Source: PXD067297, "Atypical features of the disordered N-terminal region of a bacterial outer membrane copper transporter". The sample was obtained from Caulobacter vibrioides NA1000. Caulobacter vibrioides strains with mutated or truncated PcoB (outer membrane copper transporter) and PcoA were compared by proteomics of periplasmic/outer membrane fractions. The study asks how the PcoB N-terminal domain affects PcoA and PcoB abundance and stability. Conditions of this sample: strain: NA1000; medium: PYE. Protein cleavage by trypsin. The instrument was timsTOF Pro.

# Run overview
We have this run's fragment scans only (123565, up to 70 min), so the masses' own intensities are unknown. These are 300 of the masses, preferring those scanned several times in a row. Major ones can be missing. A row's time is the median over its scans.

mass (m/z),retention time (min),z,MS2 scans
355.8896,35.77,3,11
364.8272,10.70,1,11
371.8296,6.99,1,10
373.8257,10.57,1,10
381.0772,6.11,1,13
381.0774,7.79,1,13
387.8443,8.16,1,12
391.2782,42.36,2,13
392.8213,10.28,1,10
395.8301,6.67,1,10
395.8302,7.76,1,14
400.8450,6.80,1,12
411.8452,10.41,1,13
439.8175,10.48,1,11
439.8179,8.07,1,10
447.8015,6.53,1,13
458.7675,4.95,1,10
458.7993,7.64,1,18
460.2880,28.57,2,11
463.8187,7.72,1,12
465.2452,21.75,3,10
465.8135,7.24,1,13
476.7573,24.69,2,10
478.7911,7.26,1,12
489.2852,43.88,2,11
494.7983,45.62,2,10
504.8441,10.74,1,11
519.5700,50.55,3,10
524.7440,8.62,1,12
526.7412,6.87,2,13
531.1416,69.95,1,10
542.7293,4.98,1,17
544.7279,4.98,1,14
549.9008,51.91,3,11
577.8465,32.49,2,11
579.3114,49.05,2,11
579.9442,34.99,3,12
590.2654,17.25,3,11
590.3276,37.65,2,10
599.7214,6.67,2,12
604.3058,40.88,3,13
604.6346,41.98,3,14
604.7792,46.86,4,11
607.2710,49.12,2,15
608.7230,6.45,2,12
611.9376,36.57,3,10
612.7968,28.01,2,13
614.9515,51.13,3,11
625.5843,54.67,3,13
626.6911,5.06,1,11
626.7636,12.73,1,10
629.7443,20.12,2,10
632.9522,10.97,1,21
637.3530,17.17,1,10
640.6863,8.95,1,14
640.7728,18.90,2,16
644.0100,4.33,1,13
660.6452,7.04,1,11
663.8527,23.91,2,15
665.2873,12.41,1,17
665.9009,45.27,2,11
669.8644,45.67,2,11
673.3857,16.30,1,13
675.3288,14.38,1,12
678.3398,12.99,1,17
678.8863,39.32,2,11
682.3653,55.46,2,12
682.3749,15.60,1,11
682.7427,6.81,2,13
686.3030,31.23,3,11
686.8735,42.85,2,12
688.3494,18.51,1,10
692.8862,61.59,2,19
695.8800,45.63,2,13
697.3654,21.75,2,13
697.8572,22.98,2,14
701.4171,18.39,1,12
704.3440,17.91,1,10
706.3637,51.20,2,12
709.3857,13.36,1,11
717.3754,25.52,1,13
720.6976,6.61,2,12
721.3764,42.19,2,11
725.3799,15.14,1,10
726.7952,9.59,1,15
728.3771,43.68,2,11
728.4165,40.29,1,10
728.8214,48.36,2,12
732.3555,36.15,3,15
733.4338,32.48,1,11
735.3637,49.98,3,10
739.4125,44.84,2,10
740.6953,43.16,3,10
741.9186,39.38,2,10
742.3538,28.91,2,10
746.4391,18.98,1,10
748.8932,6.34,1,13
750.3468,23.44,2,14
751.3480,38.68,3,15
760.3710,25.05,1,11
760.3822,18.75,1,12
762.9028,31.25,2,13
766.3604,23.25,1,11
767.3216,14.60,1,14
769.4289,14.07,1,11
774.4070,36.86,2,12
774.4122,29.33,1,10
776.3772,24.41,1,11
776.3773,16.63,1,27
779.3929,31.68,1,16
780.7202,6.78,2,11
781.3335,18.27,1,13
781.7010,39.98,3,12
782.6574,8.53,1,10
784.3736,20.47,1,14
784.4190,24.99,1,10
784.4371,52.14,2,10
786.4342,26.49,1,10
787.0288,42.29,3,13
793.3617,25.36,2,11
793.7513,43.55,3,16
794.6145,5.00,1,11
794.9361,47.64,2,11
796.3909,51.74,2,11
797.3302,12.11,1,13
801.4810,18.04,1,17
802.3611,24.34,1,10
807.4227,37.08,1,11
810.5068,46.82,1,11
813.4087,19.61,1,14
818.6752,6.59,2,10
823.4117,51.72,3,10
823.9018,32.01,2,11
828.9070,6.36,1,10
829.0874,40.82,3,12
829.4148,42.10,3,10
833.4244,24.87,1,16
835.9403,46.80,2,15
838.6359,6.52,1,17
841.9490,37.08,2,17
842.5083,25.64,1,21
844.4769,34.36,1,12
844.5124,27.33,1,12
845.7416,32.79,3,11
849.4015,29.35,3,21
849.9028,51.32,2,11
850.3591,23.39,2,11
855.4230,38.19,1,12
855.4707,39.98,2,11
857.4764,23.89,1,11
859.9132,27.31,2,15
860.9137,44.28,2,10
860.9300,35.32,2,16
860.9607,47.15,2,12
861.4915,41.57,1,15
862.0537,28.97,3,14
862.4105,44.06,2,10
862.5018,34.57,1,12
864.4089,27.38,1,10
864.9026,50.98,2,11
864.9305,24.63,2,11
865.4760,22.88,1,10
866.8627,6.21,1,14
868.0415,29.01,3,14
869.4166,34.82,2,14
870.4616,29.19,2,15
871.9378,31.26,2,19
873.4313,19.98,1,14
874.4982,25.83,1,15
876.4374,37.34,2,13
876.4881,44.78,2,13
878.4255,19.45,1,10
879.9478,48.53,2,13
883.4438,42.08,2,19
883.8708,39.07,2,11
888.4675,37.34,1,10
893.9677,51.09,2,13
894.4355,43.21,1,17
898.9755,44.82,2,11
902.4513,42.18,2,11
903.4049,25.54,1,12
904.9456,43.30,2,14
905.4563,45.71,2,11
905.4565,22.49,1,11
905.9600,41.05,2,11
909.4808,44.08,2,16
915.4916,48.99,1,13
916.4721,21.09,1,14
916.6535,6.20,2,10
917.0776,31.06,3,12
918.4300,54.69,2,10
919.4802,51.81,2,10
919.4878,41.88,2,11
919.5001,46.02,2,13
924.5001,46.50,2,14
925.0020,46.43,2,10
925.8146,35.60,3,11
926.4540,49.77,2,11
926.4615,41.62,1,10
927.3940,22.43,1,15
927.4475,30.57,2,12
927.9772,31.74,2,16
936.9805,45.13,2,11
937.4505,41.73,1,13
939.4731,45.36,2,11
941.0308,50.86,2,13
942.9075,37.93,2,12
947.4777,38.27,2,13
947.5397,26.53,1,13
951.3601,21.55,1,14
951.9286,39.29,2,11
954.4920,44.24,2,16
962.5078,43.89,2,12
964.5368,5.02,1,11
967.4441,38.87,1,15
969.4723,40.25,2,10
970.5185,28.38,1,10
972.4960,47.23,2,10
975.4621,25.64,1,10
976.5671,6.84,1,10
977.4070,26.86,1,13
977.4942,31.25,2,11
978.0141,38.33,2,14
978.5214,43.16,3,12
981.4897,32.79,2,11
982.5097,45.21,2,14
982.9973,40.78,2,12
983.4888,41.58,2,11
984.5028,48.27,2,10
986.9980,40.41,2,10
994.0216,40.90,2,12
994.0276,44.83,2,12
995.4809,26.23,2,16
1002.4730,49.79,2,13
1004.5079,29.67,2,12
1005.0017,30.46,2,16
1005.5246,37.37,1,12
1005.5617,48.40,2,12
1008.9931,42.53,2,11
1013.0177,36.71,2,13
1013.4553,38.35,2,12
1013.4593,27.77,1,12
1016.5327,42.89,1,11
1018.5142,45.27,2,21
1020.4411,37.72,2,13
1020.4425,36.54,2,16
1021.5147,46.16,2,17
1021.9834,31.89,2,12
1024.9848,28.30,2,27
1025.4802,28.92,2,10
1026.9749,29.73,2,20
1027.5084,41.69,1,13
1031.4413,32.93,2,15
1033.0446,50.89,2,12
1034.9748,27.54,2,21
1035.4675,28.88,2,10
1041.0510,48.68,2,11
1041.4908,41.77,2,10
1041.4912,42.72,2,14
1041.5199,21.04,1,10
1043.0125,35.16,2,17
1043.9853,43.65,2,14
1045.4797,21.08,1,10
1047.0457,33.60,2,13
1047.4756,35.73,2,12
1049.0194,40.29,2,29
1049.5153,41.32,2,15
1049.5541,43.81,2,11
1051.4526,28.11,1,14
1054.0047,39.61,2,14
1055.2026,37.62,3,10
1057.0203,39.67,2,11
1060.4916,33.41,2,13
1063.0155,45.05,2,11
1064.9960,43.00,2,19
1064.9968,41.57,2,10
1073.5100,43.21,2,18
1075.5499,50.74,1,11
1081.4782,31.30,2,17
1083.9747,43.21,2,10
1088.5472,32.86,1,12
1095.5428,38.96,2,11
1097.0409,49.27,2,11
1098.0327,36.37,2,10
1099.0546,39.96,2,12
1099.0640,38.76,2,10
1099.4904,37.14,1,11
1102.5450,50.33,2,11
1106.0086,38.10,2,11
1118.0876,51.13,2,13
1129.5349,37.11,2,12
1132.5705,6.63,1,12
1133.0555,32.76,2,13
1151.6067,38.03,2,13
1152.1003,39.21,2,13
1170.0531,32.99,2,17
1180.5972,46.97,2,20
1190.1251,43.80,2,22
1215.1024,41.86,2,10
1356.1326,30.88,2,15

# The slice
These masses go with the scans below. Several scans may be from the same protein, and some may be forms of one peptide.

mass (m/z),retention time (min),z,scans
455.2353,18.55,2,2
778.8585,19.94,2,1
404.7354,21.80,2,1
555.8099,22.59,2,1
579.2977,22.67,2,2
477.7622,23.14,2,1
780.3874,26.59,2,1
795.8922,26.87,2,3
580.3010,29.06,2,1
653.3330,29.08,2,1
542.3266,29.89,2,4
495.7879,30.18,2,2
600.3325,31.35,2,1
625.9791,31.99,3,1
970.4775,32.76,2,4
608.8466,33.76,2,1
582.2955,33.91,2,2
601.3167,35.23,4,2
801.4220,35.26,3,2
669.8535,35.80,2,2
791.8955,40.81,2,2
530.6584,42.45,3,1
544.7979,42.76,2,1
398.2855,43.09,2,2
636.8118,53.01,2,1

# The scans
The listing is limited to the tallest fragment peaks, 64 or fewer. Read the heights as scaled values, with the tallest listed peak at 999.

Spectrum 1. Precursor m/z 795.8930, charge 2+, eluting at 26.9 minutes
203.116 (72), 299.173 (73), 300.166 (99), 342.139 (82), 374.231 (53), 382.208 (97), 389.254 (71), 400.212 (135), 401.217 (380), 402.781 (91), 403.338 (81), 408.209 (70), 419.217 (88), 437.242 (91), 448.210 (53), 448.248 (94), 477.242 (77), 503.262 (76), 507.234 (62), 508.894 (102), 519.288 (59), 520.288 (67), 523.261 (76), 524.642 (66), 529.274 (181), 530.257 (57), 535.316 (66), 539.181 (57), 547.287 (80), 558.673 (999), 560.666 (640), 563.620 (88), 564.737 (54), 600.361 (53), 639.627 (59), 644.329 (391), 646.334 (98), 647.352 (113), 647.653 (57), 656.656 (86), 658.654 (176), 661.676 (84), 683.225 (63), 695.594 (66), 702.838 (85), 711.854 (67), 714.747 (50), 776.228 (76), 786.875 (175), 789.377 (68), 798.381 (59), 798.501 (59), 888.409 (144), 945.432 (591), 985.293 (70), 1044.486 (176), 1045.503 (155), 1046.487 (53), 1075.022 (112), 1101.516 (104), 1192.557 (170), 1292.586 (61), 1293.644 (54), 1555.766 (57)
What each peak is:
* 644.329 = y6
* 888.409 = y8 +DE
* 945.432 = y9 +G
* 1292.586 = y12 +TFV
* 299.173 = b3 +AVQ
* 400.212 = b4 +T
* 547.287 = b5 +F
* 1044.486 = b10
* 1101.516 = b11 +G
* 382.208 = b4-H2O
* 529.274 = b5-H2O
* 530.257 = b5-NH3
* 519.288 = a5
* 786.875 = precursor-H2O++
Likeliest peptide: AVQTFVGDEPGSEVR - 99%
Protein: Zinc-dependent metalloprotease, MMP subfamily 2 (CCNA_03467, A0A0H3CF07)

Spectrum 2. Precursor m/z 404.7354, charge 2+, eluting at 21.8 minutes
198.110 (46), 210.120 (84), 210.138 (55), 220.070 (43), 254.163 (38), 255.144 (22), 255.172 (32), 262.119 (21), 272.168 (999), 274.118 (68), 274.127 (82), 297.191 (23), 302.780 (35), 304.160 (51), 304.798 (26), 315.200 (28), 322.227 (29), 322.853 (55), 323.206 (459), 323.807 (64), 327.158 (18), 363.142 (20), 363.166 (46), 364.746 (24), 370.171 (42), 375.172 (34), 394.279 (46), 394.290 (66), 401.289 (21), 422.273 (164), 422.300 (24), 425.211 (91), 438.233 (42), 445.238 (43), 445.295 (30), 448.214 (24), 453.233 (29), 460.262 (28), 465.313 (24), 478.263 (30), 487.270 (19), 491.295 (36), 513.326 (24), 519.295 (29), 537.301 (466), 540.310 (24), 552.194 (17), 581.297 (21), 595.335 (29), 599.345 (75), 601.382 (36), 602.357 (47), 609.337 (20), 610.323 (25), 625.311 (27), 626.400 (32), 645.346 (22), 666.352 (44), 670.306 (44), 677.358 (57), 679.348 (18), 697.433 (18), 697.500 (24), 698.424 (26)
What each peak is: none made
Likeliest peptide: no reliable match

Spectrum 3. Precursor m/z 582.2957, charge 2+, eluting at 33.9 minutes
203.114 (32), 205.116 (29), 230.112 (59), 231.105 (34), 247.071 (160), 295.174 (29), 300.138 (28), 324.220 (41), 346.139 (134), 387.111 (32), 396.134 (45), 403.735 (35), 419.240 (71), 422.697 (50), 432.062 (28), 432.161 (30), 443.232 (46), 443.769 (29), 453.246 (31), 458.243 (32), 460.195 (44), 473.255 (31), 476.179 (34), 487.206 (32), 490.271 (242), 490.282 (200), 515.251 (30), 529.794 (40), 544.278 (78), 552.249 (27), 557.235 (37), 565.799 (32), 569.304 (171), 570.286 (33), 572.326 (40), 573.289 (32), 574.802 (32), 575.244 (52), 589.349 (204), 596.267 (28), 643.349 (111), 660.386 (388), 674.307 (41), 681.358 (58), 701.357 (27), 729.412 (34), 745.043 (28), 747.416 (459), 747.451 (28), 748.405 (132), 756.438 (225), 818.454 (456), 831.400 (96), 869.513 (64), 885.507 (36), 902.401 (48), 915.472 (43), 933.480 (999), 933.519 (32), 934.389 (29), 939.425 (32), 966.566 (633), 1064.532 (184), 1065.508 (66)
What each peak is:
* 419.240 = y3 +LMR
* 490.282 = y4 +A
* 589.349 = y5 +V
* 295.174 = y5++
* 660.386 = y6 +A
* 747.416 = y7 +S
* 818.454 = y8 +A
* 933.480 = y9 +D
* 1064.532 = y10 +M
* 346.139 = b3 +VMD
* 575.244 = b6 +ASA
* 674.307 = b7 +V
* 473.255 = y4-NH3
* 572.326 = y5-NH3
* 643.349 = y6-NH3
* 729.412 = y7-H2O
* 915.472 = y9-H2O
* 458.243 = y9-H2O++
* 557.235 = b6-H2O
* 573.289 = precursor-H2O++
* 230.112 = internal ASA
Likeliest peptide: VMDASAVALMR - 99%
Protein: Uridylate kinase (pyrH, Q9A705)

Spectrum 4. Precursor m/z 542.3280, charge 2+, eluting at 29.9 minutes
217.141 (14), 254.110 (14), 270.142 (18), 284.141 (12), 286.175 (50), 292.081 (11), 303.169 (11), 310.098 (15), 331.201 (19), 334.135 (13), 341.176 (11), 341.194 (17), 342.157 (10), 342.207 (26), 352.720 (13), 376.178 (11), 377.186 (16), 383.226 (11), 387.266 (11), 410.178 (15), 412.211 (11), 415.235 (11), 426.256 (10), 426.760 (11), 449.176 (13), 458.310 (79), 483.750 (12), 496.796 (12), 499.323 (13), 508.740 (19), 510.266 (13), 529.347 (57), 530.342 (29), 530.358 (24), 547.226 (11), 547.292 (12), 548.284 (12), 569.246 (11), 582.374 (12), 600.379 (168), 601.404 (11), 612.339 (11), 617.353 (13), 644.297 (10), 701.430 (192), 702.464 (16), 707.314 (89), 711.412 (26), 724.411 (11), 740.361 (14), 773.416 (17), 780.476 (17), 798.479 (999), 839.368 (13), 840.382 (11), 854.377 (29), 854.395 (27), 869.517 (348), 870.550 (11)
What each peak is:
* 387.266 = y3 +VIR
* 458.310 = y4 +A
* 529.347 = y5 +A
* 600.379 = y6 +A
* 701.430 = y7 +T
* 798.479 = y8 +P
* 869.517 = y9 +A
* 286.175 = b3 +TLA
* 383.226 = b4 +P
* 342.207 = y7-H2O++
* 780.476 = y8-H2O
* 426.256 = y9-H2O++
* 270.142 = internal APT
* 426.760 = y9-H2O++ iso1
Likeliest peptide: TLAPTAAAVIR - 99%
Protein: Zinc-dependent metalloprotease, MMP subfamily 2 (CCNA_03467, A0A0H3CF07)

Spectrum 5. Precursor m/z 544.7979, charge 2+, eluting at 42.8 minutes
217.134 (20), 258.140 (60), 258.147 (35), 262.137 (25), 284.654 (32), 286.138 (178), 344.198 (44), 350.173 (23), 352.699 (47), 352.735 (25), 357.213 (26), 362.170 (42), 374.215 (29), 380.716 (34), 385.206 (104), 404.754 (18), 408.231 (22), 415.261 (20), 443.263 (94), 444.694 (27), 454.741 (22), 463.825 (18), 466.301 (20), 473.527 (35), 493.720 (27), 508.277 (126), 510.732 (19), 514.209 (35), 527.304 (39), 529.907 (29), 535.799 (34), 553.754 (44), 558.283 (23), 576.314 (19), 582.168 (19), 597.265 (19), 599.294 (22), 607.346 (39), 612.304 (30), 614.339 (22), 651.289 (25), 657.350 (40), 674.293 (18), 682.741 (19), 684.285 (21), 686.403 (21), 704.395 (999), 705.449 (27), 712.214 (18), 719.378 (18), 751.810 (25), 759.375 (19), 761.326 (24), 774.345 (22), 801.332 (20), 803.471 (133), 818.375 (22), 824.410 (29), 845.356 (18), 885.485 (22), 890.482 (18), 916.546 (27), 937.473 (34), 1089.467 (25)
What each peak is:
* 262.137 = y2 +DK
* 508.277 = y4 +FV
* 607.346 = y5 +V
* 704.395 = y6 +P
* 352.699 = y6++
* 803.471 = y7 +V
* 916.546 = y8 +L
* 286.138 = b3 +DGL
* 385.206 = b4 +V
* 258.147 = a3
* 357.213 = a4
* 535.799 = precursor-H2O++
* 344.198 = internal PVF
* 362.170 = internal FVD
* 443.263 = internal VPVF
Likeliest peptide: DGLVPVFVDK - 99%
Protein: Zinc-dependent metalloprotease, MMP subfamily 2 (CCNA_03467, A0A0H3CF07)

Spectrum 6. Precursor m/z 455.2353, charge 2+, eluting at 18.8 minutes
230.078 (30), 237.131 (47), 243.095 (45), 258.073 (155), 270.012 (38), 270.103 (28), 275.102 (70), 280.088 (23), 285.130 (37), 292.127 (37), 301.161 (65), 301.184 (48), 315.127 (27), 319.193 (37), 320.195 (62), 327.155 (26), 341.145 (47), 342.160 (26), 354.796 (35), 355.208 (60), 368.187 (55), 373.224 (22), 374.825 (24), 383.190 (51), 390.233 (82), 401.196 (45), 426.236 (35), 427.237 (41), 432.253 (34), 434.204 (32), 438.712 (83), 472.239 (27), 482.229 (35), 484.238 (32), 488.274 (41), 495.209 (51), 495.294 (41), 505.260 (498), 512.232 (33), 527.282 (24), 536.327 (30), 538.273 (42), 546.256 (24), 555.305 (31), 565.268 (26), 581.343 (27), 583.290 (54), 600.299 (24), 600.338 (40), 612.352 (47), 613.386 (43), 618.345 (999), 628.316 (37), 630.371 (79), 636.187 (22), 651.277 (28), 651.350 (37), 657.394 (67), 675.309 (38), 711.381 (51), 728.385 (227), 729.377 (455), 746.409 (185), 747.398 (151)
What each peak is:
* 319.193 = y3 +TAK
* 390.233 = y4 +A
* 505.260 = y5 +D
* 618.345 = y6 +I
* 746.409 = y7 +Q
* 292.127 = b2 +YQ
* 301.184 = y3-H2O
* 600.338 = y6-H2O
* 301.161 = y6-NH3++
* 728.385 = y7-H2O
* 729.377 = y7-NH3
* 275.102 = b2-NH3
Likeliest peptide: YQIDATAK - 99%
Protein: Zinc-dependent metalloprotease, MMP subfamily 2 (CCNA_03467, A0A0H3CF07)

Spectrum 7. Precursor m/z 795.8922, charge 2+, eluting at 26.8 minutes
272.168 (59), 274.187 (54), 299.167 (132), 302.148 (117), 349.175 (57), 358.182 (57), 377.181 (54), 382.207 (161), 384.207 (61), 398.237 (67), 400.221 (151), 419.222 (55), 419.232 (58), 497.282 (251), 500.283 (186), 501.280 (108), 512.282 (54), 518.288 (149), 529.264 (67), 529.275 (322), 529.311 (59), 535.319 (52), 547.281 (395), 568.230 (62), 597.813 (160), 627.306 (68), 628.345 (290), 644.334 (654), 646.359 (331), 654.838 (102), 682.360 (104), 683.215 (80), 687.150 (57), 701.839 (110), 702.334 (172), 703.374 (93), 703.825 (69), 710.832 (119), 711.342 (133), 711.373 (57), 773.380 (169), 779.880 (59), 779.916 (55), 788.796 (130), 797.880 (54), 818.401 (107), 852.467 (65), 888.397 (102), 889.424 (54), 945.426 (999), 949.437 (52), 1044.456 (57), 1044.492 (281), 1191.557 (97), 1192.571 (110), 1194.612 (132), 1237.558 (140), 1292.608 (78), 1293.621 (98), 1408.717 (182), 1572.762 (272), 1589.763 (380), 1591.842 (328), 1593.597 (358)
Same precursor as scan 1 and at about the same time. The peaks in common include scan 1's b3, b4, b5, b10, y6, y8, y9 and y12.
What each peak is:
* 274.187 = y2 +VR
* 644.334 = y6
* 773.380 = y7 +E
* 888.397 = y8 +D
* 945.426 = y9 +G
* 1191.557 = y11 +FV
* 1292.608 = y12 +T
* 710.832 = y13++ +Q
* 299.167 = b3 +AVQ
* 400.221 = b4 +T
* 547.281 = b5 +F
* 646.359 = b6 +V
* 703.374 = b7 +G
* 818.401 = b8 +D
* 1044.492 = b10 +EP
* 627.306 = y6-NH3
* 701.839 = y13-H2O++
* 702.334 = y13-NH3++
* 382.207 = b4-H2O
* 529.275 = b5-H2O
* 628.345 = b6-H2O
* 377.181 = internal QTF
* 1293.621 = y12 iso1
Likeliest peptide: AVQTFVGDEPGSEVR - 99%
Protein: Zinc-dependent metalloprotease, MMP subfamily 2 (CCNA_03467, A0A0H3CF07)

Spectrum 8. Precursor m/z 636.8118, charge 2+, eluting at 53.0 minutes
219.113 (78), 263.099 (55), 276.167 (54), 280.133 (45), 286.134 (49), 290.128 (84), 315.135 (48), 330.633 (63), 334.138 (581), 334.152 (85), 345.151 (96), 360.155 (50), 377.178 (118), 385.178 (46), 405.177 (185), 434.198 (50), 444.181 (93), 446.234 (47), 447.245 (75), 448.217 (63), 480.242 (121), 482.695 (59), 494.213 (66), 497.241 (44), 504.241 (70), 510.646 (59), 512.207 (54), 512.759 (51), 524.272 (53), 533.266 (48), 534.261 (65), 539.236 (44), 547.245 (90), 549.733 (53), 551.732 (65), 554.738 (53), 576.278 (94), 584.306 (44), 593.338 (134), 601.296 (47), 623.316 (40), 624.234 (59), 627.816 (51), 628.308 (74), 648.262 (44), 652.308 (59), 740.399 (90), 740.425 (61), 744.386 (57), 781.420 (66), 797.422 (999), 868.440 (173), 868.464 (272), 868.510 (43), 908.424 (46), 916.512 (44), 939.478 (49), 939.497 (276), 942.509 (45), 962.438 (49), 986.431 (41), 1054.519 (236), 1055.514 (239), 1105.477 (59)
What each peak is:
* 480.242 = y4
* 593.338 = y5 +I
* 740.399 = y6 +F
* 797.422 = y7 +G
* 868.464 = y8 +A
* 939.497 = y9 +A
* 1054.519 = y10 +D
* 601.296 = y11++ +F
* 219.113 = b2 +AF
* 334.138 = b3 +D
* 405.177 = b4 +A
* 908.424 = b9
* 627.816 = precursor-H2O++
* 628.308 = precursor-NH3++
* 1055.514 = y10 iso1
Likeliest peptide: AFDAAGFIDAFK - 99%
Protein: Zinc-dependent metalloprotease, MMP subfamily 2 (CCNA_03467, A0A0H3CF07)

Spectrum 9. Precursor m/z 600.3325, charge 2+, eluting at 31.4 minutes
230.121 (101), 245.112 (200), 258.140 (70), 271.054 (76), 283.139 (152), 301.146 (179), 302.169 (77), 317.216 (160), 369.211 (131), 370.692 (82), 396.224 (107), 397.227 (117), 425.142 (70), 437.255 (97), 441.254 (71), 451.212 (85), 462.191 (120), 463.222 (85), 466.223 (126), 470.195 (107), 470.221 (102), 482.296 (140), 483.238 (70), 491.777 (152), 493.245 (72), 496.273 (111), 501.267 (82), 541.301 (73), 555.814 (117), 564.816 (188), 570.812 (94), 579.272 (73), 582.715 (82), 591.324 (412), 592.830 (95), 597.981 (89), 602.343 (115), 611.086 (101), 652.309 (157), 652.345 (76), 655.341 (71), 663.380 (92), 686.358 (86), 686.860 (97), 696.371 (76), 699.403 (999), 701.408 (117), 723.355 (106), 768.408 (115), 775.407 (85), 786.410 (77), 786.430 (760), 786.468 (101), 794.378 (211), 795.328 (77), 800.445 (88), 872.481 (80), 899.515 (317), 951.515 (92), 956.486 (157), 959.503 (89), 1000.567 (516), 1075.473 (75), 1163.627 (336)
What each peak is:
* 317.216 = y3 +IGK
* 602.343 = y6 +DGL
* 699.403 = y7 +P
* 786.430 = y8 +S
* 899.515 = y9 +L
* 1000.567 = y10 +T
* 564.816 = y11++ +Q
* 301.146 = b3 +AQT
* 501.267 = b5 +LS
* 441.254 = y9-H2O++
* 491.777 = y10-H2O++
* 555.814 = y11-H2O++
* 283.139 = b3-H2O
* 396.224 = b4-H2O
* 591.324 = precursor-H2O++
* 302.169 = internal TLS
* 496.273 = internal PDGLI
Likeliest peptide: AQTLSPDGLIGK - 99%
Protein: Nitrogen assimilation regulatory protein ntrX (ntrX, A0A0H3C963)

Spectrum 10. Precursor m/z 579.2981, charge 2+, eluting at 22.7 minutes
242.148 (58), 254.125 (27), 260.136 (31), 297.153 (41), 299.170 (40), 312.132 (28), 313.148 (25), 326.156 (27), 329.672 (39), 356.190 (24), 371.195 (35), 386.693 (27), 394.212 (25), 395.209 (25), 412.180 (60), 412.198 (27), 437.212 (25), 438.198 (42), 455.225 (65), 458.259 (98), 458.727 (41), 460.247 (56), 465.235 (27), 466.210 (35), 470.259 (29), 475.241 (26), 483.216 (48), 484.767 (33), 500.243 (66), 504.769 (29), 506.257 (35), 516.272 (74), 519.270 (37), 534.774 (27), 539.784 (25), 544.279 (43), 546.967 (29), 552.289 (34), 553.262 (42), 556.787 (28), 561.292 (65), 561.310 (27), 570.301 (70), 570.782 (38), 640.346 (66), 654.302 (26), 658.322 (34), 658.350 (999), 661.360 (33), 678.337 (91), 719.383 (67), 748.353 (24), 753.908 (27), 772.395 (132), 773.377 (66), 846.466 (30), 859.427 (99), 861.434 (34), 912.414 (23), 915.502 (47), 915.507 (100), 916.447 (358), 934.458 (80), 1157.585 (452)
What each peak is:
* 460.247 = y4
* 561.292 = y5 +T
* 658.350 = y6 +P
* 772.395 = y7 +N
* 859.427 = y8 +S
* 916.447 = y9 +G
* 458.727 = y9++
* 242.148 = b3 +AGL
* 299.170 = b4 +G
* 500.243 = b6 +SN
* 544.279 = y5-NH3
* 640.346 = y6-H2O
* 506.257 = y10-H2O++
* 534.774 = y11-H2O++
* 483.216 = b6-NH3
* 570.301 = precursor-H2O++
* 570.782 = precursor-NH3++
* 1157.585 = precursor
* 313.148 = internal NPT
Likeliest peptide: AGLGSNPTGLDR - 99%
Protein: Zinc-dependent metalloprotease, MMP subfamily 2 (CCNA_03467, A0A0H3CF07)

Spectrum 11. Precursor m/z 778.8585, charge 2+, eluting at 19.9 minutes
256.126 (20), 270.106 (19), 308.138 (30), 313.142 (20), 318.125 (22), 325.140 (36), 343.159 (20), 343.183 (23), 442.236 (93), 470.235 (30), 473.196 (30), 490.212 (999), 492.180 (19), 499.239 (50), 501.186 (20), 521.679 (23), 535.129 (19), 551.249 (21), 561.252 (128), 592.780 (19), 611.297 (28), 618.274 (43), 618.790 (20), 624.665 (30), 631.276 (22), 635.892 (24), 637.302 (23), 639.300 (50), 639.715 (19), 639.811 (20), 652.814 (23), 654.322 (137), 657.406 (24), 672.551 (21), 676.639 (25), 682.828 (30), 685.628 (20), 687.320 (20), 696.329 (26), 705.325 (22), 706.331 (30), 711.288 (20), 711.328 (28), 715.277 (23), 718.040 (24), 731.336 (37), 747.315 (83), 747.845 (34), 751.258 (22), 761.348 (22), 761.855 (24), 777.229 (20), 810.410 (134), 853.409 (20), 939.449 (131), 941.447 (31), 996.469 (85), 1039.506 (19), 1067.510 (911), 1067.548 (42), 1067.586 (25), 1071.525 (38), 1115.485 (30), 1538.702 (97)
What each peak is:
* 490.212 = y5
* 561.252 = y6 +A
* 618.274 = y7 +G
* 747.315 = y8 +E
* 1115.485 = y12
* 442.236 = b4
* 654.322 = b6 +PD
* 711.328 = b7 +G
* 810.410 = b8 +V
* 939.449 = b9 +E
* 470.235 = b9++
* 996.469 = b10 +G
* 1067.510 = b11 +A
* 611.297 = b13++ +PG
* 705.325 = b15++ +TS
* 318.125 = y3-H2O
* 637.302 = b6-NH3
* 652.814 = b14-H2O++
* 696.329 = b15-H2O++
* 270.106 = internal PDG
* 343.159 = internal GVEG
Likeliest peptide: RVADPDGVEGAPGTSE - 99%
Protein: Cobyric acid synthase (cobQ, A0A0H3C8A6)

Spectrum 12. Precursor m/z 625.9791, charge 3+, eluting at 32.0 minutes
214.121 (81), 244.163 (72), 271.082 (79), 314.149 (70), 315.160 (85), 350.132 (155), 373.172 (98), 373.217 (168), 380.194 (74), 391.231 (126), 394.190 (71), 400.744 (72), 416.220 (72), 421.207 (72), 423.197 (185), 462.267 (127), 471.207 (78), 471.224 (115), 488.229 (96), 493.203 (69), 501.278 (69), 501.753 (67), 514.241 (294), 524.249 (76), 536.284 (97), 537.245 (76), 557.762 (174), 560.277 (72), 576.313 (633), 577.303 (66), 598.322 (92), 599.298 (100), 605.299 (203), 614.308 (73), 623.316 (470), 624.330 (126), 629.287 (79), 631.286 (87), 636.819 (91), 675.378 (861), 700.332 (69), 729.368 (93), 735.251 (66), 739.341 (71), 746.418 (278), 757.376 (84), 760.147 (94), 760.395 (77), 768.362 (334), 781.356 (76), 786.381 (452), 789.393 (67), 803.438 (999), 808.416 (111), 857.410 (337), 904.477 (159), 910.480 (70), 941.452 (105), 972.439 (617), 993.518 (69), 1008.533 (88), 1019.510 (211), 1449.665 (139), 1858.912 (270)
What each peak is:
* 244.163 = y2 +PK
* 391.231 = y3 +F
* 462.267 = y4 +A
* 576.313 = y5 +N
* 675.378 = y6 +V
* 746.418 = y7 +A
* 803.438 = y8 +G
* 904.477 = y9 +T
* 1019.510 = y10 +D
* 423.197 = b4
* 536.284 = b5 +L
* 623.316 = b6 +S
* 786.381 = b7 +Y
* 857.410 = b8 +A
* 972.439 = b9 +D
* 537.245 = b10++ +T
* 501.753 = y10-NH3++
* 605.299 = b6-H2O
* 768.362 = b7-H2O
* 350.132 = internal YAD
* 373.172 = internal DGLS
* 421.207 = internal GLSY
Likeliest peptide: LHDGLSYADTGAVNAFPK - 99%
Protein: Zinc-dependent metalloprotease, MMP subfamily 2 (CCNA_03467, A0A0H3CF07)

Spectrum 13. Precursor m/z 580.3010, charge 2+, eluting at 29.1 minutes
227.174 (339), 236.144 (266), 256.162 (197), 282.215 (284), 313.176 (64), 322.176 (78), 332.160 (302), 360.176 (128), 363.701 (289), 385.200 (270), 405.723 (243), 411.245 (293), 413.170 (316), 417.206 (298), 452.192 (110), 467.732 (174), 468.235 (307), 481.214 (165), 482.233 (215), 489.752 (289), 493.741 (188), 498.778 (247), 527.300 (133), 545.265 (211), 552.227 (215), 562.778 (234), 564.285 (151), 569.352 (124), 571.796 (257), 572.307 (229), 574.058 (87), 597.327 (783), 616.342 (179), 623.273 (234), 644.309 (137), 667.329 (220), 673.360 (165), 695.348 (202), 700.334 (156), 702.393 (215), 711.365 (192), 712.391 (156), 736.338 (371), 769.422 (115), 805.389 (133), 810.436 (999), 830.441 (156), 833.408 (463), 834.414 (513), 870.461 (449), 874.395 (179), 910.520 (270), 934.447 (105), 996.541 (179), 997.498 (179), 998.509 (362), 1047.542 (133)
What each peak is:
* 411.245 = y3 +VHR
* 597.327 = y4 +W
* 711.365 = y5 +N
* 810.436 = y6 +V
* 405.723 = y6++
* 996.541 = y8 +SV
* 498.778 = y8++
* 332.160 = b3-H2O
* 545.265 = b5-H2O
* 322.176 = a3
* 571.796 = precursor-NH3++
Likeliest peptide: YSVVNWVHR - 98%
Protein: Zinc-dependent metalloprotease, MMP subfamily 2 (CCNA_03467, A0A0H3CF07)

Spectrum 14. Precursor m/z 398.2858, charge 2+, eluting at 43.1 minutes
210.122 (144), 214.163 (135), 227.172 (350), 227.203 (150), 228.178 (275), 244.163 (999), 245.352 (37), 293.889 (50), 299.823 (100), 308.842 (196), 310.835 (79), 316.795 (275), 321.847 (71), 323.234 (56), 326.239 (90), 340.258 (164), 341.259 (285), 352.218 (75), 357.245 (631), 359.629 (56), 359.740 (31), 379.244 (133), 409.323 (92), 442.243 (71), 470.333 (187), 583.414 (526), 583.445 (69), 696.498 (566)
What each peak is:
* 244.163 = y2 +PK
* 357.245 = y3 +L
* 470.333 = y4 +L
* 583.414 = y5 +L
* 696.498 = y6 +L
* 326.239 = b3 +VLL
* 227.172 = internal LL
* 340.258 = internal LLL
Likeliest peptide: VLLLLPK - 99%
Protein: Zinc-dependent metalloprotease, MMP subfamily 2 (CCNA_03467, A0A0H3CF07)

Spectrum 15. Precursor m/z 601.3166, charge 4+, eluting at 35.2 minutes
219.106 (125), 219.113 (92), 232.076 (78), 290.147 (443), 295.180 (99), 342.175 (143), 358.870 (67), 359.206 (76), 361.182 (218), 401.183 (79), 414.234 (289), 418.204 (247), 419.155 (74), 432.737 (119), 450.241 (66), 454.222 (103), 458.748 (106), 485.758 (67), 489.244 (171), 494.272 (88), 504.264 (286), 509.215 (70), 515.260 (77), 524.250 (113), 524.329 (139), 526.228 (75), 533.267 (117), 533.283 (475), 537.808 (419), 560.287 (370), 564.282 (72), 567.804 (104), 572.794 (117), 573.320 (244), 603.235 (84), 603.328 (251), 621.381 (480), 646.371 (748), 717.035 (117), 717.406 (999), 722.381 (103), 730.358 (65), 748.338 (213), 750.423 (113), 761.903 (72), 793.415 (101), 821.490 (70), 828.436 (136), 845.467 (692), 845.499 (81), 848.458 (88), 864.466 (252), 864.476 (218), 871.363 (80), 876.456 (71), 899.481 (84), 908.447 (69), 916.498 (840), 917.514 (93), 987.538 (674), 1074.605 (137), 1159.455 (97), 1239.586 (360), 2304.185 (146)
What each peak is:
* 524.329 = y4
* 621.381 = y5 +P
* 750.423 = y6 +E
* 864.466 = y7 +N
* 432.737 = y7++
* 1074.605 = y9 +PL
* 537.808 = y9++
* 358.870 = y9+++
* 573.320 = y10++ +A
* 722.381 = b7
* 504.264 = b10++ +VAD
* 603.328 = b6-H2O
* 1239.586 = b12-H2O
* 359.206 = y9+++ iso1
Likeliest peptide: VGVIDHTVADYSAPLNEPIVHR - 90%
Protein: Zinc-dependent metalloprotease, MMP subfamily 2 (CCNA_03467, A0A0H3CF07)

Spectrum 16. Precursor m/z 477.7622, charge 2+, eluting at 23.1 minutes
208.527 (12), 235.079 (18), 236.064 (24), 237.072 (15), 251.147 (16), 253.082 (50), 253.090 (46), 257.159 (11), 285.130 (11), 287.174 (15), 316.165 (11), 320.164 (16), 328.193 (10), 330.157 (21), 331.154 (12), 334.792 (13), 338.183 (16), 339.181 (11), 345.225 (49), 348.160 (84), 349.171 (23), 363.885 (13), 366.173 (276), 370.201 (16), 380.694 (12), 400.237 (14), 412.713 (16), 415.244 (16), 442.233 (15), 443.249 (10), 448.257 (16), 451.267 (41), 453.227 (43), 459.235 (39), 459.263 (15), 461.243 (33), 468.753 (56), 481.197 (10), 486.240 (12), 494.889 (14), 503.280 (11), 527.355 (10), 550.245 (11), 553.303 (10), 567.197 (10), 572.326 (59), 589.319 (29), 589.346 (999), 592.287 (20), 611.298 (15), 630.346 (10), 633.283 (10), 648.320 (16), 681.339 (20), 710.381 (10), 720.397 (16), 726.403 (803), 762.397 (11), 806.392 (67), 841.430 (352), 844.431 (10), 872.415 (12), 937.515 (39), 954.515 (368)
What each peak is:
* 345.225 = y3 +AVR
* 589.346 = y5 +LM
* 726.403 = y6 +H
* 841.430 = y7 +D
* 366.173 = b3 +LDH
* 681.339 = b6 +LMA
* 257.159 = y2-NH3
* 328.193 = y3-NH3
* 459.235 = y4-NH3
* 572.326 = y5-NH3
* 412.713 = y7-NH3++
* 348.160 = b3-H2O
* 461.243 = b4-H2O
* 592.287 = b5-H2O
* 762.397 = b7-H2O
* 338.183 = a3
* 468.753 = precursor-H2O++
* 954.515 = precursor
* 251.147 = internal HL
* 253.090 = internal DH
* 316.165 = internal LMA
* 453.227 = internal HLMA
Likeliest peptide: LDHLMAVR - 99%
Protein: Zinc-dependent metalloprotease, MMP subfamily 2 (CCNA_03467, A0A0H3CF07)

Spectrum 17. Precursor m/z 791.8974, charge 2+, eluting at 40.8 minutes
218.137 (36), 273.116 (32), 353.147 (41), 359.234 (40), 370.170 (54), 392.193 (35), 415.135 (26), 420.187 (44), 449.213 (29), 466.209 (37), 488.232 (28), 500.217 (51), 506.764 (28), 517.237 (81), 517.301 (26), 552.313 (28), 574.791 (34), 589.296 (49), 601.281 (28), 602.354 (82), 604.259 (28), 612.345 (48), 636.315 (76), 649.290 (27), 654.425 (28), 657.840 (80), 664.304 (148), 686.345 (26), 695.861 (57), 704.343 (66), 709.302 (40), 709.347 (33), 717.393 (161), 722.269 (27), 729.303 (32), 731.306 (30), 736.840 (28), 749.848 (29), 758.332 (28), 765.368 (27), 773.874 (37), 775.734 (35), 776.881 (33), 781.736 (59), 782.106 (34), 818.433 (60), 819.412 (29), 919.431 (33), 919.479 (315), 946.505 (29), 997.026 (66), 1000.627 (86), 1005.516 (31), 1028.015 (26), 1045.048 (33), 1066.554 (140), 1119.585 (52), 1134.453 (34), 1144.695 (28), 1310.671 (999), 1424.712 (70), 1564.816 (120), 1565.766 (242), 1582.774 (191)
What each peak is:
* 359.234 = y3 +ALR
* 602.354 = y6 +TAA
* 717.393 = y7 +D
* 818.433 = y8 +T
* 919.479 = y9 +T
* 1066.554 = y10 +F
* 1310.671 = y12 +PF
* 1424.712 = y13 +N
* 273.116 = b3 +TGN
* 370.170 = b4 +P
* 517.237 = b5 +F
* 664.304 = b6 +F
* 704.343 = y13-NH3++
* 353.147 = b4-NH3
* 500.217 = b5-NH3
* 636.315 = a6
* 1582.774 = precursor
* 392.193 = internal PFF
Likeliest peptide: TGNPFFTTDTAAALR - 99%
Protein: Uridylate kinase (pyrH, Q9A705)

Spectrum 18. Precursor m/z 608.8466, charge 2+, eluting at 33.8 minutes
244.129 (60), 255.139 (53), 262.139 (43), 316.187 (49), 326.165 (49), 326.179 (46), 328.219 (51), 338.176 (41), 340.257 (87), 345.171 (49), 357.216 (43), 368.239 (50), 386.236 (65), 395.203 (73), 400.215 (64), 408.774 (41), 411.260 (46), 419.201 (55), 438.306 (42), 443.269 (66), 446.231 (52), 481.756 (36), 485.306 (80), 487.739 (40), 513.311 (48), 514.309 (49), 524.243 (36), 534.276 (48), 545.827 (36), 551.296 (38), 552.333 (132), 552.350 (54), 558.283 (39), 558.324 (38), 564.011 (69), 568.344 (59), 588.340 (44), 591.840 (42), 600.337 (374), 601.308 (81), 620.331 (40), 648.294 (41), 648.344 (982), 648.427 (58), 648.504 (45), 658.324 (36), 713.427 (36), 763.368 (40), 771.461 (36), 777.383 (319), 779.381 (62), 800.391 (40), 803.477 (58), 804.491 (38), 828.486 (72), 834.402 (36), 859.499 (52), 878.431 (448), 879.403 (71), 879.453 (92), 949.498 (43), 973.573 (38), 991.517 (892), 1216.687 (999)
Relative to scan 5, this peptide measures about 128.10 Da heavier. Shared peaks include scan 5's y2 and y7. Shifted by that mass: that scan's b4 to 513.311 (b5 here).
What each peak is:
* 262.139 = y2 +DK
* 803.477 = y7
* 973.573 = y9 +GL
* 244.129 = b2 +KD
* 513.311 = b5 +GLV
* 485.306 = a5
* 600.337 = precursor-NH3++
* 1216.687 = precursor
Likeliest peptide: KDGLVPVFVDK - 85%
Protein: Zinc-dependent metalloprotease, MMP subfamily 2 (CCNA_03467, A0A0H3CF07)
Further peaks fit a co-eluting peptide: LILTEPGVGYR/2 at m/z 609.35, with y3 395.203, y5 551.296, y6 648.344, y9 991.517

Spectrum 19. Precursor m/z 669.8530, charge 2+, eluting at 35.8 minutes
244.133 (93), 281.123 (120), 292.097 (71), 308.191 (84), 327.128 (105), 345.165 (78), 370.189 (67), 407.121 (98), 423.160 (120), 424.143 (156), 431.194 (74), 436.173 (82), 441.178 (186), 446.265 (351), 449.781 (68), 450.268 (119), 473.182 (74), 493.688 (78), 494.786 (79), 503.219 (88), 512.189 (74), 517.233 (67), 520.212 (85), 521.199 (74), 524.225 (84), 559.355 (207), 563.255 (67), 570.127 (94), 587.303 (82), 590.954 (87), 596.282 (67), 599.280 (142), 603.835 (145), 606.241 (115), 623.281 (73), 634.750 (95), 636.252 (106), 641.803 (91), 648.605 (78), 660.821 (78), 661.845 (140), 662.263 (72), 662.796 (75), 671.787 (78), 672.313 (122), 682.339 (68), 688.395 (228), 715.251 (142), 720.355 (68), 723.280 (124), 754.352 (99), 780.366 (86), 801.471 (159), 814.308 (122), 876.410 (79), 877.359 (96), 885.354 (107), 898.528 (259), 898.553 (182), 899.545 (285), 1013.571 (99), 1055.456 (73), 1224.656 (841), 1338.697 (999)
What each peak is:
* 446.265 = y4
* 559.355 = y5 +I
* 688.395 = y6 +E
* 801.471 = y7 +I
* 898.528 = y8 +P
* 1013.571 = y9 +D
* 1224.656 = y11 +PN
* 441.178 = b5
* 780.366 = b8 +PIE
* 603.835 = y11-H2O++
* 423.160 = b5-H2O
* 424.143 = b5-NH3
* 520.212 = b6-H2O
* 521.199 = b6-NH3
* 876.410 = b9-NH3
* 1338.697 = precursor
* 327.128 = internal PND
Likeliest peptide: GGPNDPIEISLAR - 99%
Protein: Zinc-dependent metalloprotease, MMP subfamily 2 (CCNA_03467, A0A0H3CF07)

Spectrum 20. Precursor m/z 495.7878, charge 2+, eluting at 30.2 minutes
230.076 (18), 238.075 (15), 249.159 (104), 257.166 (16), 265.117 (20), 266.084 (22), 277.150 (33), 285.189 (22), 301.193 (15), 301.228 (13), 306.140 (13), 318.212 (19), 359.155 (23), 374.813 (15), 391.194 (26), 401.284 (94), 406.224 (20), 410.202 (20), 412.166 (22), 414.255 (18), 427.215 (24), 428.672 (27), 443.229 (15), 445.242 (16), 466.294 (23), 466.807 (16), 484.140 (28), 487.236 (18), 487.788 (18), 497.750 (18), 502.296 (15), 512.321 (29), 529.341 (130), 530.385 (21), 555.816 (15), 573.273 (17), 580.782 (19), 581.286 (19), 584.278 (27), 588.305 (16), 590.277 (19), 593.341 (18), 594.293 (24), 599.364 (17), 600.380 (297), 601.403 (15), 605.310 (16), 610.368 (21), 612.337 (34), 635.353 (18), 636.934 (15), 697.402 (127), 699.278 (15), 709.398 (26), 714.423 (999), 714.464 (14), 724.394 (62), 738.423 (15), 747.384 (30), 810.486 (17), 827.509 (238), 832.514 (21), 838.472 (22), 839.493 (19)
What each peak is:
* 401.284 = y3 +ILR
* 529.341 = y4 +Q
* 600.380 = y5 +A
* 714.423 = y6 +N
* 827.509 = y7 +L
* 414.255 = y7++
* 277.150 = b2 +YL
* 391.194 = b3 +N
* 512.321 = y4-NH3
* 697.402 = y6-NH3
* 810.486 = y7-NH3
* 249.159 = a2
Likeliest peptide: YLNAQILR - 99%
Protein: Nitrogen assimilation regulatory protein ntrX (ntrX, A0A0H3C963)

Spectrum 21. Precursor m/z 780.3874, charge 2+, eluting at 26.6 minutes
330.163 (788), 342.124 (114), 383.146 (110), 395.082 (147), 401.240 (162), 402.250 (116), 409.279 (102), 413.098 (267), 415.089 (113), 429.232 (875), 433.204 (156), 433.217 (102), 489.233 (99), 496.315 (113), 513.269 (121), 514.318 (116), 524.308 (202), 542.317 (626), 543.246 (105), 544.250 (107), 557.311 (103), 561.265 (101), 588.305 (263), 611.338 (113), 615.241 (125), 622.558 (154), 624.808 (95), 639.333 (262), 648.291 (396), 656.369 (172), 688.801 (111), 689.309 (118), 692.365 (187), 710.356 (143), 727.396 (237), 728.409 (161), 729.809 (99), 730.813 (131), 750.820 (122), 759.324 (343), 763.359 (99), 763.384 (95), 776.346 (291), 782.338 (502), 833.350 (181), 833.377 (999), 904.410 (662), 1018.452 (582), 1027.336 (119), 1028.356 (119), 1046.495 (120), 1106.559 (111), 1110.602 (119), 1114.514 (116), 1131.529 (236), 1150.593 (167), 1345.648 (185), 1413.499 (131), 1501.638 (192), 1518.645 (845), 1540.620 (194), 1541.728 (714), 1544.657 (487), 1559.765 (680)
What each peak is:
* 433.204 = y4
* 561.265 = y5 +Q
* 648.291 = y6 +S
* 776.346 = y7 +Q
* 833.377 = y8 +G
* 904.410 = y9 +A
* 1018.452 = y10 +N
* 1131.529 = y11 +L
* 1345.648 = y13 +DV
* 330.163 = b3 +TLD
* 429.232 = b4 +V
* 542.317 = b5 +L
* 656.369 = b6 +N
* 727.396 = b7 +A
* 543.246 = y5-H2O
* 759.324 = y7-NH3
* 1114.514 = y11-NH3
* 524.308 = b5-H2O
* 639.333 = b6-NH3
* 401.240 = a4
* 1559.765 = precursor
Likeliest peptide: TLDVLNAGQSQGNDK - 99%
Protein: Zinc-dependent metalloprotease, MMP subfamily 2 (CCNA_03467, A0A0H3CF07)

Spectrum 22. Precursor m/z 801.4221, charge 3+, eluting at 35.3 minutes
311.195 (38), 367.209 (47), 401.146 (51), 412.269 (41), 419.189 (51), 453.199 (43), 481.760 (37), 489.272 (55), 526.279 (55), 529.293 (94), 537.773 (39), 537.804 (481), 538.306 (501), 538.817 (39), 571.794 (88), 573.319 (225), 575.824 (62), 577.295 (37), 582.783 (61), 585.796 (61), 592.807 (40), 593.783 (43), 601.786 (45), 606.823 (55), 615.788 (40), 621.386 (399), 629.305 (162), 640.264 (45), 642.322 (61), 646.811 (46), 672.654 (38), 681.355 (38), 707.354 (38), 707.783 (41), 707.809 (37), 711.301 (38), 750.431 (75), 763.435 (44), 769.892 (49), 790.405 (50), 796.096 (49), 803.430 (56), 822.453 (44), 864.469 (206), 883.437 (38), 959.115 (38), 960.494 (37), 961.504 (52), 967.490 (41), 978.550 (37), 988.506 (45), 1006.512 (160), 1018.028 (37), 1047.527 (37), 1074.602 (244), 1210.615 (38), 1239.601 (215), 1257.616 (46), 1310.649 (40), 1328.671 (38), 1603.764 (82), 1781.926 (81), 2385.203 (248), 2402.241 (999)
Same neutral mass as scan 15, in a different charge state and at about the same time. Shared peaks include that scan's y5, y6, y7, y9, y9++ and y10++.
What each peak is:
* 621.386 = y5
* 311.195 = y5++
* 750.431 = y6 +E
* 864.469 = y7 +N
* 489.272 = y8++ +L
* 1074.602 = y9 +P
* 537.804 = y9++
* 573.319 = y10++ +A
* 1781.926 = y16
* 585.796 = b11++
* 1257.616 = b12 +S
* 629.305 = b12++
* 1328.671 = b13 +A
* 769.892 = b15++ +PL
* 367.209 = y6-NH3++
* 529.293 = y9-NH3++
* 803.430 = b8-H2O
* 1239.601 = b12-H2O
* 1310.649 = b13-H2O
* 2402.241 = precursor
* 538.306 = y9++ iso1
Likeliest peptide: VGVIDHTVADYSAPLNEPIVHR - 90%
Protein: Zinc-dependent metalloprotease, MMP subfamily 2 (CCNA_03467, A0A0H3CF07)

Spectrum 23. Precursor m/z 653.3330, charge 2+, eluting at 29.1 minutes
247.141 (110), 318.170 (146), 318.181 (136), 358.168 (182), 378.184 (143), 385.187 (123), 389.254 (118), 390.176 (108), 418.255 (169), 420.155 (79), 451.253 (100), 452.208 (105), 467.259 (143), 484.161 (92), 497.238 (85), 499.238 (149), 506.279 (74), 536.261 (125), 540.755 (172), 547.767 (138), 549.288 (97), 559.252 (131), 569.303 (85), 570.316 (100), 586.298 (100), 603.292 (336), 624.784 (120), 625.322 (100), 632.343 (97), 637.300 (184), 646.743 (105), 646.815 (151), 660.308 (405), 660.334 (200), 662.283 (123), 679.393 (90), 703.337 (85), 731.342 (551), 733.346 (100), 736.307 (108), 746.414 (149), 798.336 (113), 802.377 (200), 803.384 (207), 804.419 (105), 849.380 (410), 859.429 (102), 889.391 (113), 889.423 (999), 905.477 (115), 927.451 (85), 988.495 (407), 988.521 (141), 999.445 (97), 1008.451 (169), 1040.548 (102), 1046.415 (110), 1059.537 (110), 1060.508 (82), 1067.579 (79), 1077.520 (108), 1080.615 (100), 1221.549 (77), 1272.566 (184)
What each peak is:
* 603.292 = y5
* 660.308 = y6 +G
* 731.342 = y7 +A
* 802.377 = y8 +A
* 889.423 = y9 +S
* 988.495 = y10 +V
* 1059.537 = y11 +A
* 247.141 = b2 +FV
* 318.181 = b3 +A
* 803.384 = y8 iso1
Likeliest peptide: FVAVSAAGMAPER - 99%
Protein: Nitrogen assimilation regulatory protein ntrX (ntrX, A0A0H3C963)

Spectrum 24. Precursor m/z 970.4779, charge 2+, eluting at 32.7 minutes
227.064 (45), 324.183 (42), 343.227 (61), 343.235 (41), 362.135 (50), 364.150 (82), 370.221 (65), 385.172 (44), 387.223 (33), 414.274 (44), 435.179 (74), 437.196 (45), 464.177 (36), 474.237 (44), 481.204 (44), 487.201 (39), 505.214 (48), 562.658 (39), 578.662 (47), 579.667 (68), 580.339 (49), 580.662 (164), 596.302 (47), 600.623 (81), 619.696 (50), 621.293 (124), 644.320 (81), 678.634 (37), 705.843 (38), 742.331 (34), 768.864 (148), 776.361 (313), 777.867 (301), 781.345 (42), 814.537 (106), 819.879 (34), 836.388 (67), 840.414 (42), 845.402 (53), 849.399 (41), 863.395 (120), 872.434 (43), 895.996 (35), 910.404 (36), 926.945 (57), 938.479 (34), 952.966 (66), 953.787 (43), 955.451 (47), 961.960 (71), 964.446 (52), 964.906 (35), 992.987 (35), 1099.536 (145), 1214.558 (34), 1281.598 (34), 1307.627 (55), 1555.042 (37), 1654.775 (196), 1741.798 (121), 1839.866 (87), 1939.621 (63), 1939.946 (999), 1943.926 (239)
What each peak is:
* 343.235 = y3 +PVK
* 414.274 = y4 +A
* 644.320 = y6 +DD
* 1099.536 = y10
* 1214.558 = y11 +D
* 1654.775 = y15
* 1741.798 = y16 +S
* 387.223 = b4
* 955.451 = b9
* 768.864 = y14-NH3++
* 961.960 = precursor-NH3++
* 1939.946 = precursor
Likeliest peptide: VVSTPNQDNPLMDDAPVK - 99%
Protein: Superoxide dismutase (CCNA_01855, A0A0H3C8Y7)

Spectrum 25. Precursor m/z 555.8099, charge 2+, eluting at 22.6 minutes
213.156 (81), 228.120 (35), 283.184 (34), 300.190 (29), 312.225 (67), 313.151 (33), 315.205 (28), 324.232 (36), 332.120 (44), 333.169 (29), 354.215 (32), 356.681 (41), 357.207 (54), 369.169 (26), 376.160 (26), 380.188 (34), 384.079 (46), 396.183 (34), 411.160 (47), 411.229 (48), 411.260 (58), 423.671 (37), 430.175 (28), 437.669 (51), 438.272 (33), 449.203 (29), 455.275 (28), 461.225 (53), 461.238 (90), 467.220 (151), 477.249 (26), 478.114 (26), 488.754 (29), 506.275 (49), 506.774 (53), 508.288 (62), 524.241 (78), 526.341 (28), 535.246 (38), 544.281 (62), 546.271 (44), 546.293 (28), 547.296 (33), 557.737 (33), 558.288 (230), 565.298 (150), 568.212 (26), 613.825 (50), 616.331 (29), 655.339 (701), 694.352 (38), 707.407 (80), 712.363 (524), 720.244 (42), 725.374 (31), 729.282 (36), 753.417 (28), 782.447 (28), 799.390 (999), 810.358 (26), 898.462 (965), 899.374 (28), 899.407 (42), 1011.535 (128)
What each peak is:
* 461.238 = y5
* 558.288 = y6 +P
* 655.339 = y7 +P
* 712.363 = y8 +G
* 356.681 = y8++
* 799.390 = y9 +S
* 898.462 = y10 +V
* 1011.535 = y11 +L
* 506.275 = y11++
* 213.156 = b2 +VL
* 312.225 = b3 +V
* 707.407 = b8
* 694.352 = y8-H2O
* 438.272 = b5-H2O
* 547.296 = precursor-NH3++
* 300.190 = internal LVS
* 508.288 = internal PPGAGK
* 506.774 = y11++ iso1
Likeliest peptide: VLVSGPPGAGKE - 99%
Protein: Nitrogen assimilation regulatory protein ntrX (ntrX, A0A0H3C963)

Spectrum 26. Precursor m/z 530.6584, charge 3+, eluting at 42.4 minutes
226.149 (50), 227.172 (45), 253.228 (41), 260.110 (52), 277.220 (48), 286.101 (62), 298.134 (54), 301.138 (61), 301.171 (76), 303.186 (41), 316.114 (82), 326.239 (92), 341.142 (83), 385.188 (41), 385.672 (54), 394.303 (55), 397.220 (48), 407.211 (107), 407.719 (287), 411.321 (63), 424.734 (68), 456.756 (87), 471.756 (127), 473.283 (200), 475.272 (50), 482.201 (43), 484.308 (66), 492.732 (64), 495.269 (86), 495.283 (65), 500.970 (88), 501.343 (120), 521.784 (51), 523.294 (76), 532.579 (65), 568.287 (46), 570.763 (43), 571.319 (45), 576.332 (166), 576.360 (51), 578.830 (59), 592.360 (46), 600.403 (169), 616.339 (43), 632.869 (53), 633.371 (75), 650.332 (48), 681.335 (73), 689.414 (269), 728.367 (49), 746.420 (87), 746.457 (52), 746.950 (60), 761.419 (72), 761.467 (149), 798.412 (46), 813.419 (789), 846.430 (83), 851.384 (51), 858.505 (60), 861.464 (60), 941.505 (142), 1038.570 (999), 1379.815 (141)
What each peak is:
* 473.283 = y5
* 813.419 = y9
* 407.211 = y9++
* 941.505 = y10 +K
* 1038.570 = y11 +P
* 576.332 = y12++ +L
* 632.869 = y13++ +L
* 689.414 = y14++ +L
* 326.239 = b3 +VLL
* 341.142 = internal PGAD
* 633.371 = y13++ iso1
Likeliest peptide: VLLLLPKPGADGIAGR - 90%
Protein: Zinc-dependent metalloprotease, MMP subfamily 2 (CCNA_03467, A0A0H3CF07)

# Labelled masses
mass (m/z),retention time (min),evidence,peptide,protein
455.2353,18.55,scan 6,YQIDATAK,"Zinc-dependent metalloprotease, MMP subfamily 2 (A0A0H3CF07)"
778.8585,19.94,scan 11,RVADPDGVEGAPGTSE,cobQ
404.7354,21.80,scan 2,not assigned,-
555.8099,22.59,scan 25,VLVSGPPGAGKE,ntrX
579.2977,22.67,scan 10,AGLGSNPTGLDR,"Zinc-dependent metalloprotease, MMP subfamily 2 (A0A0H3CF07)"
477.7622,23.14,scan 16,LDHLMAVR,"Zinc-dependent metalloprotease, MMP subfamily 2 (A0A0H3CF07)"
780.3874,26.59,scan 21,TLDVLNAGQSQGNDK,"Zinc-dependent metalloprotease, MMP subfamily 2 (A0A0H3CF07)"
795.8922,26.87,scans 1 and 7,AVQTFVGDEPGSEVR,"Zinc-dependent metalloprotease, MMP subfamily 2 (A0A0H3CF07)"
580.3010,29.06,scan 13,YSVVNWVHR,"Zinc-dependent metalloprotease, MMP subfamily 2 (A0A0H3CF07)"
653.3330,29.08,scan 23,FVAVSAAGMAPER,ntrX
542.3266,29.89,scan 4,TLAPTAAAVIR,"Zinc-dependent metalloprotease, MMP subfamily 2 (A0A0H3CF07)"
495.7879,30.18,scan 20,YLNAQILR,ntrX
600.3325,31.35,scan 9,AQTLSPDGLIGK,ntrX
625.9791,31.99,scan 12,LHDGLSYADTGAVNAFPK,"Zinc-dependent metalloprotease, MMP subfamily 2 (A0A0H3CF07)"
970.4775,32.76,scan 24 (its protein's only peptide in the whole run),VVSTPNQDNPLMDDAPVK,Superoxide dismutase (A0A0H3C8Y7) (rests on one peptide)
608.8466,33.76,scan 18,KDGLVPVFVDK,"Zinc-dependent metalloprotease, MMP subfamily 2 (A0A0H3CF07)"
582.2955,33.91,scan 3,VMDASAVALMR,pyrH
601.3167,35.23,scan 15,VGVIDHTVADYSAPLNEPIVHR,"Zinc-dependent metalloprotease, MMP subfamily 2 (A0A0H3CF07)"
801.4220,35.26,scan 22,VGVIDHTVADYSAPLNEPIVHR,"Zinc-dependent metalloprotease, MMP subfamily 2 (A0A0H3CF07)"
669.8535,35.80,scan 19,GGPNDPIEISLAR,"Zinc-dependent metalloprotease, MMP subfamily 2 (A0A0H3CF07)"
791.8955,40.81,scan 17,TGNPFFTTDTAAALR,pyrH
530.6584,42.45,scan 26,VLLLLPKPGADGIAGR,"Zinc-dependent metalloprotease, MMP subfamily 2 (A0A0H3CF07)"
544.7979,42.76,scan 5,DGLVPVFVDK,"Zinc-dependent metalloprotease, MMP subfamily 2 (A0A0H3CF07)"
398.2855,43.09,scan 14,VLLLLPK,"Zinc-dependent metalloprotease, MMP subfamily 2 (A0A0H3CF07)"
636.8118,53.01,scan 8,AFDAAGFIDAFK,"Zinc-dependent metalloprotease, MMP subfamily 2 (A0A0H3CF07)"

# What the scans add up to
- Scans 1, 4, 5, 6, 7, 8, 10, 12, 13, 14, 15, 16, 18, 19, 21, 22 and 26: 15 peptides of Zinc-dependent metalloprotease, MMP subfamily 2 (CCNA_03467, A0A0H3CF07). These scans cover residues 46-56, 61-76, 85-96, 188-205, 211-225, 259-280, 329-340, 355-363, 413-425, 548-555, 589-596, 645-659 and 755-765 of its 834 residues.
- Scans 3 and 17: 2 peptides of Uridylate kinase (pyrH, Q9A705). These scans cover residues 139-153 and 200-210 of its 246 residues.
- Scans 9, 20, 23 and 25: 4 peptides of Nitrogen assimilation regulatory protein ntrX (ntrX, A0A0H3C963). These scans cover residues 134-145, 166-177, 194-206 and 418-425 of its 462 residues.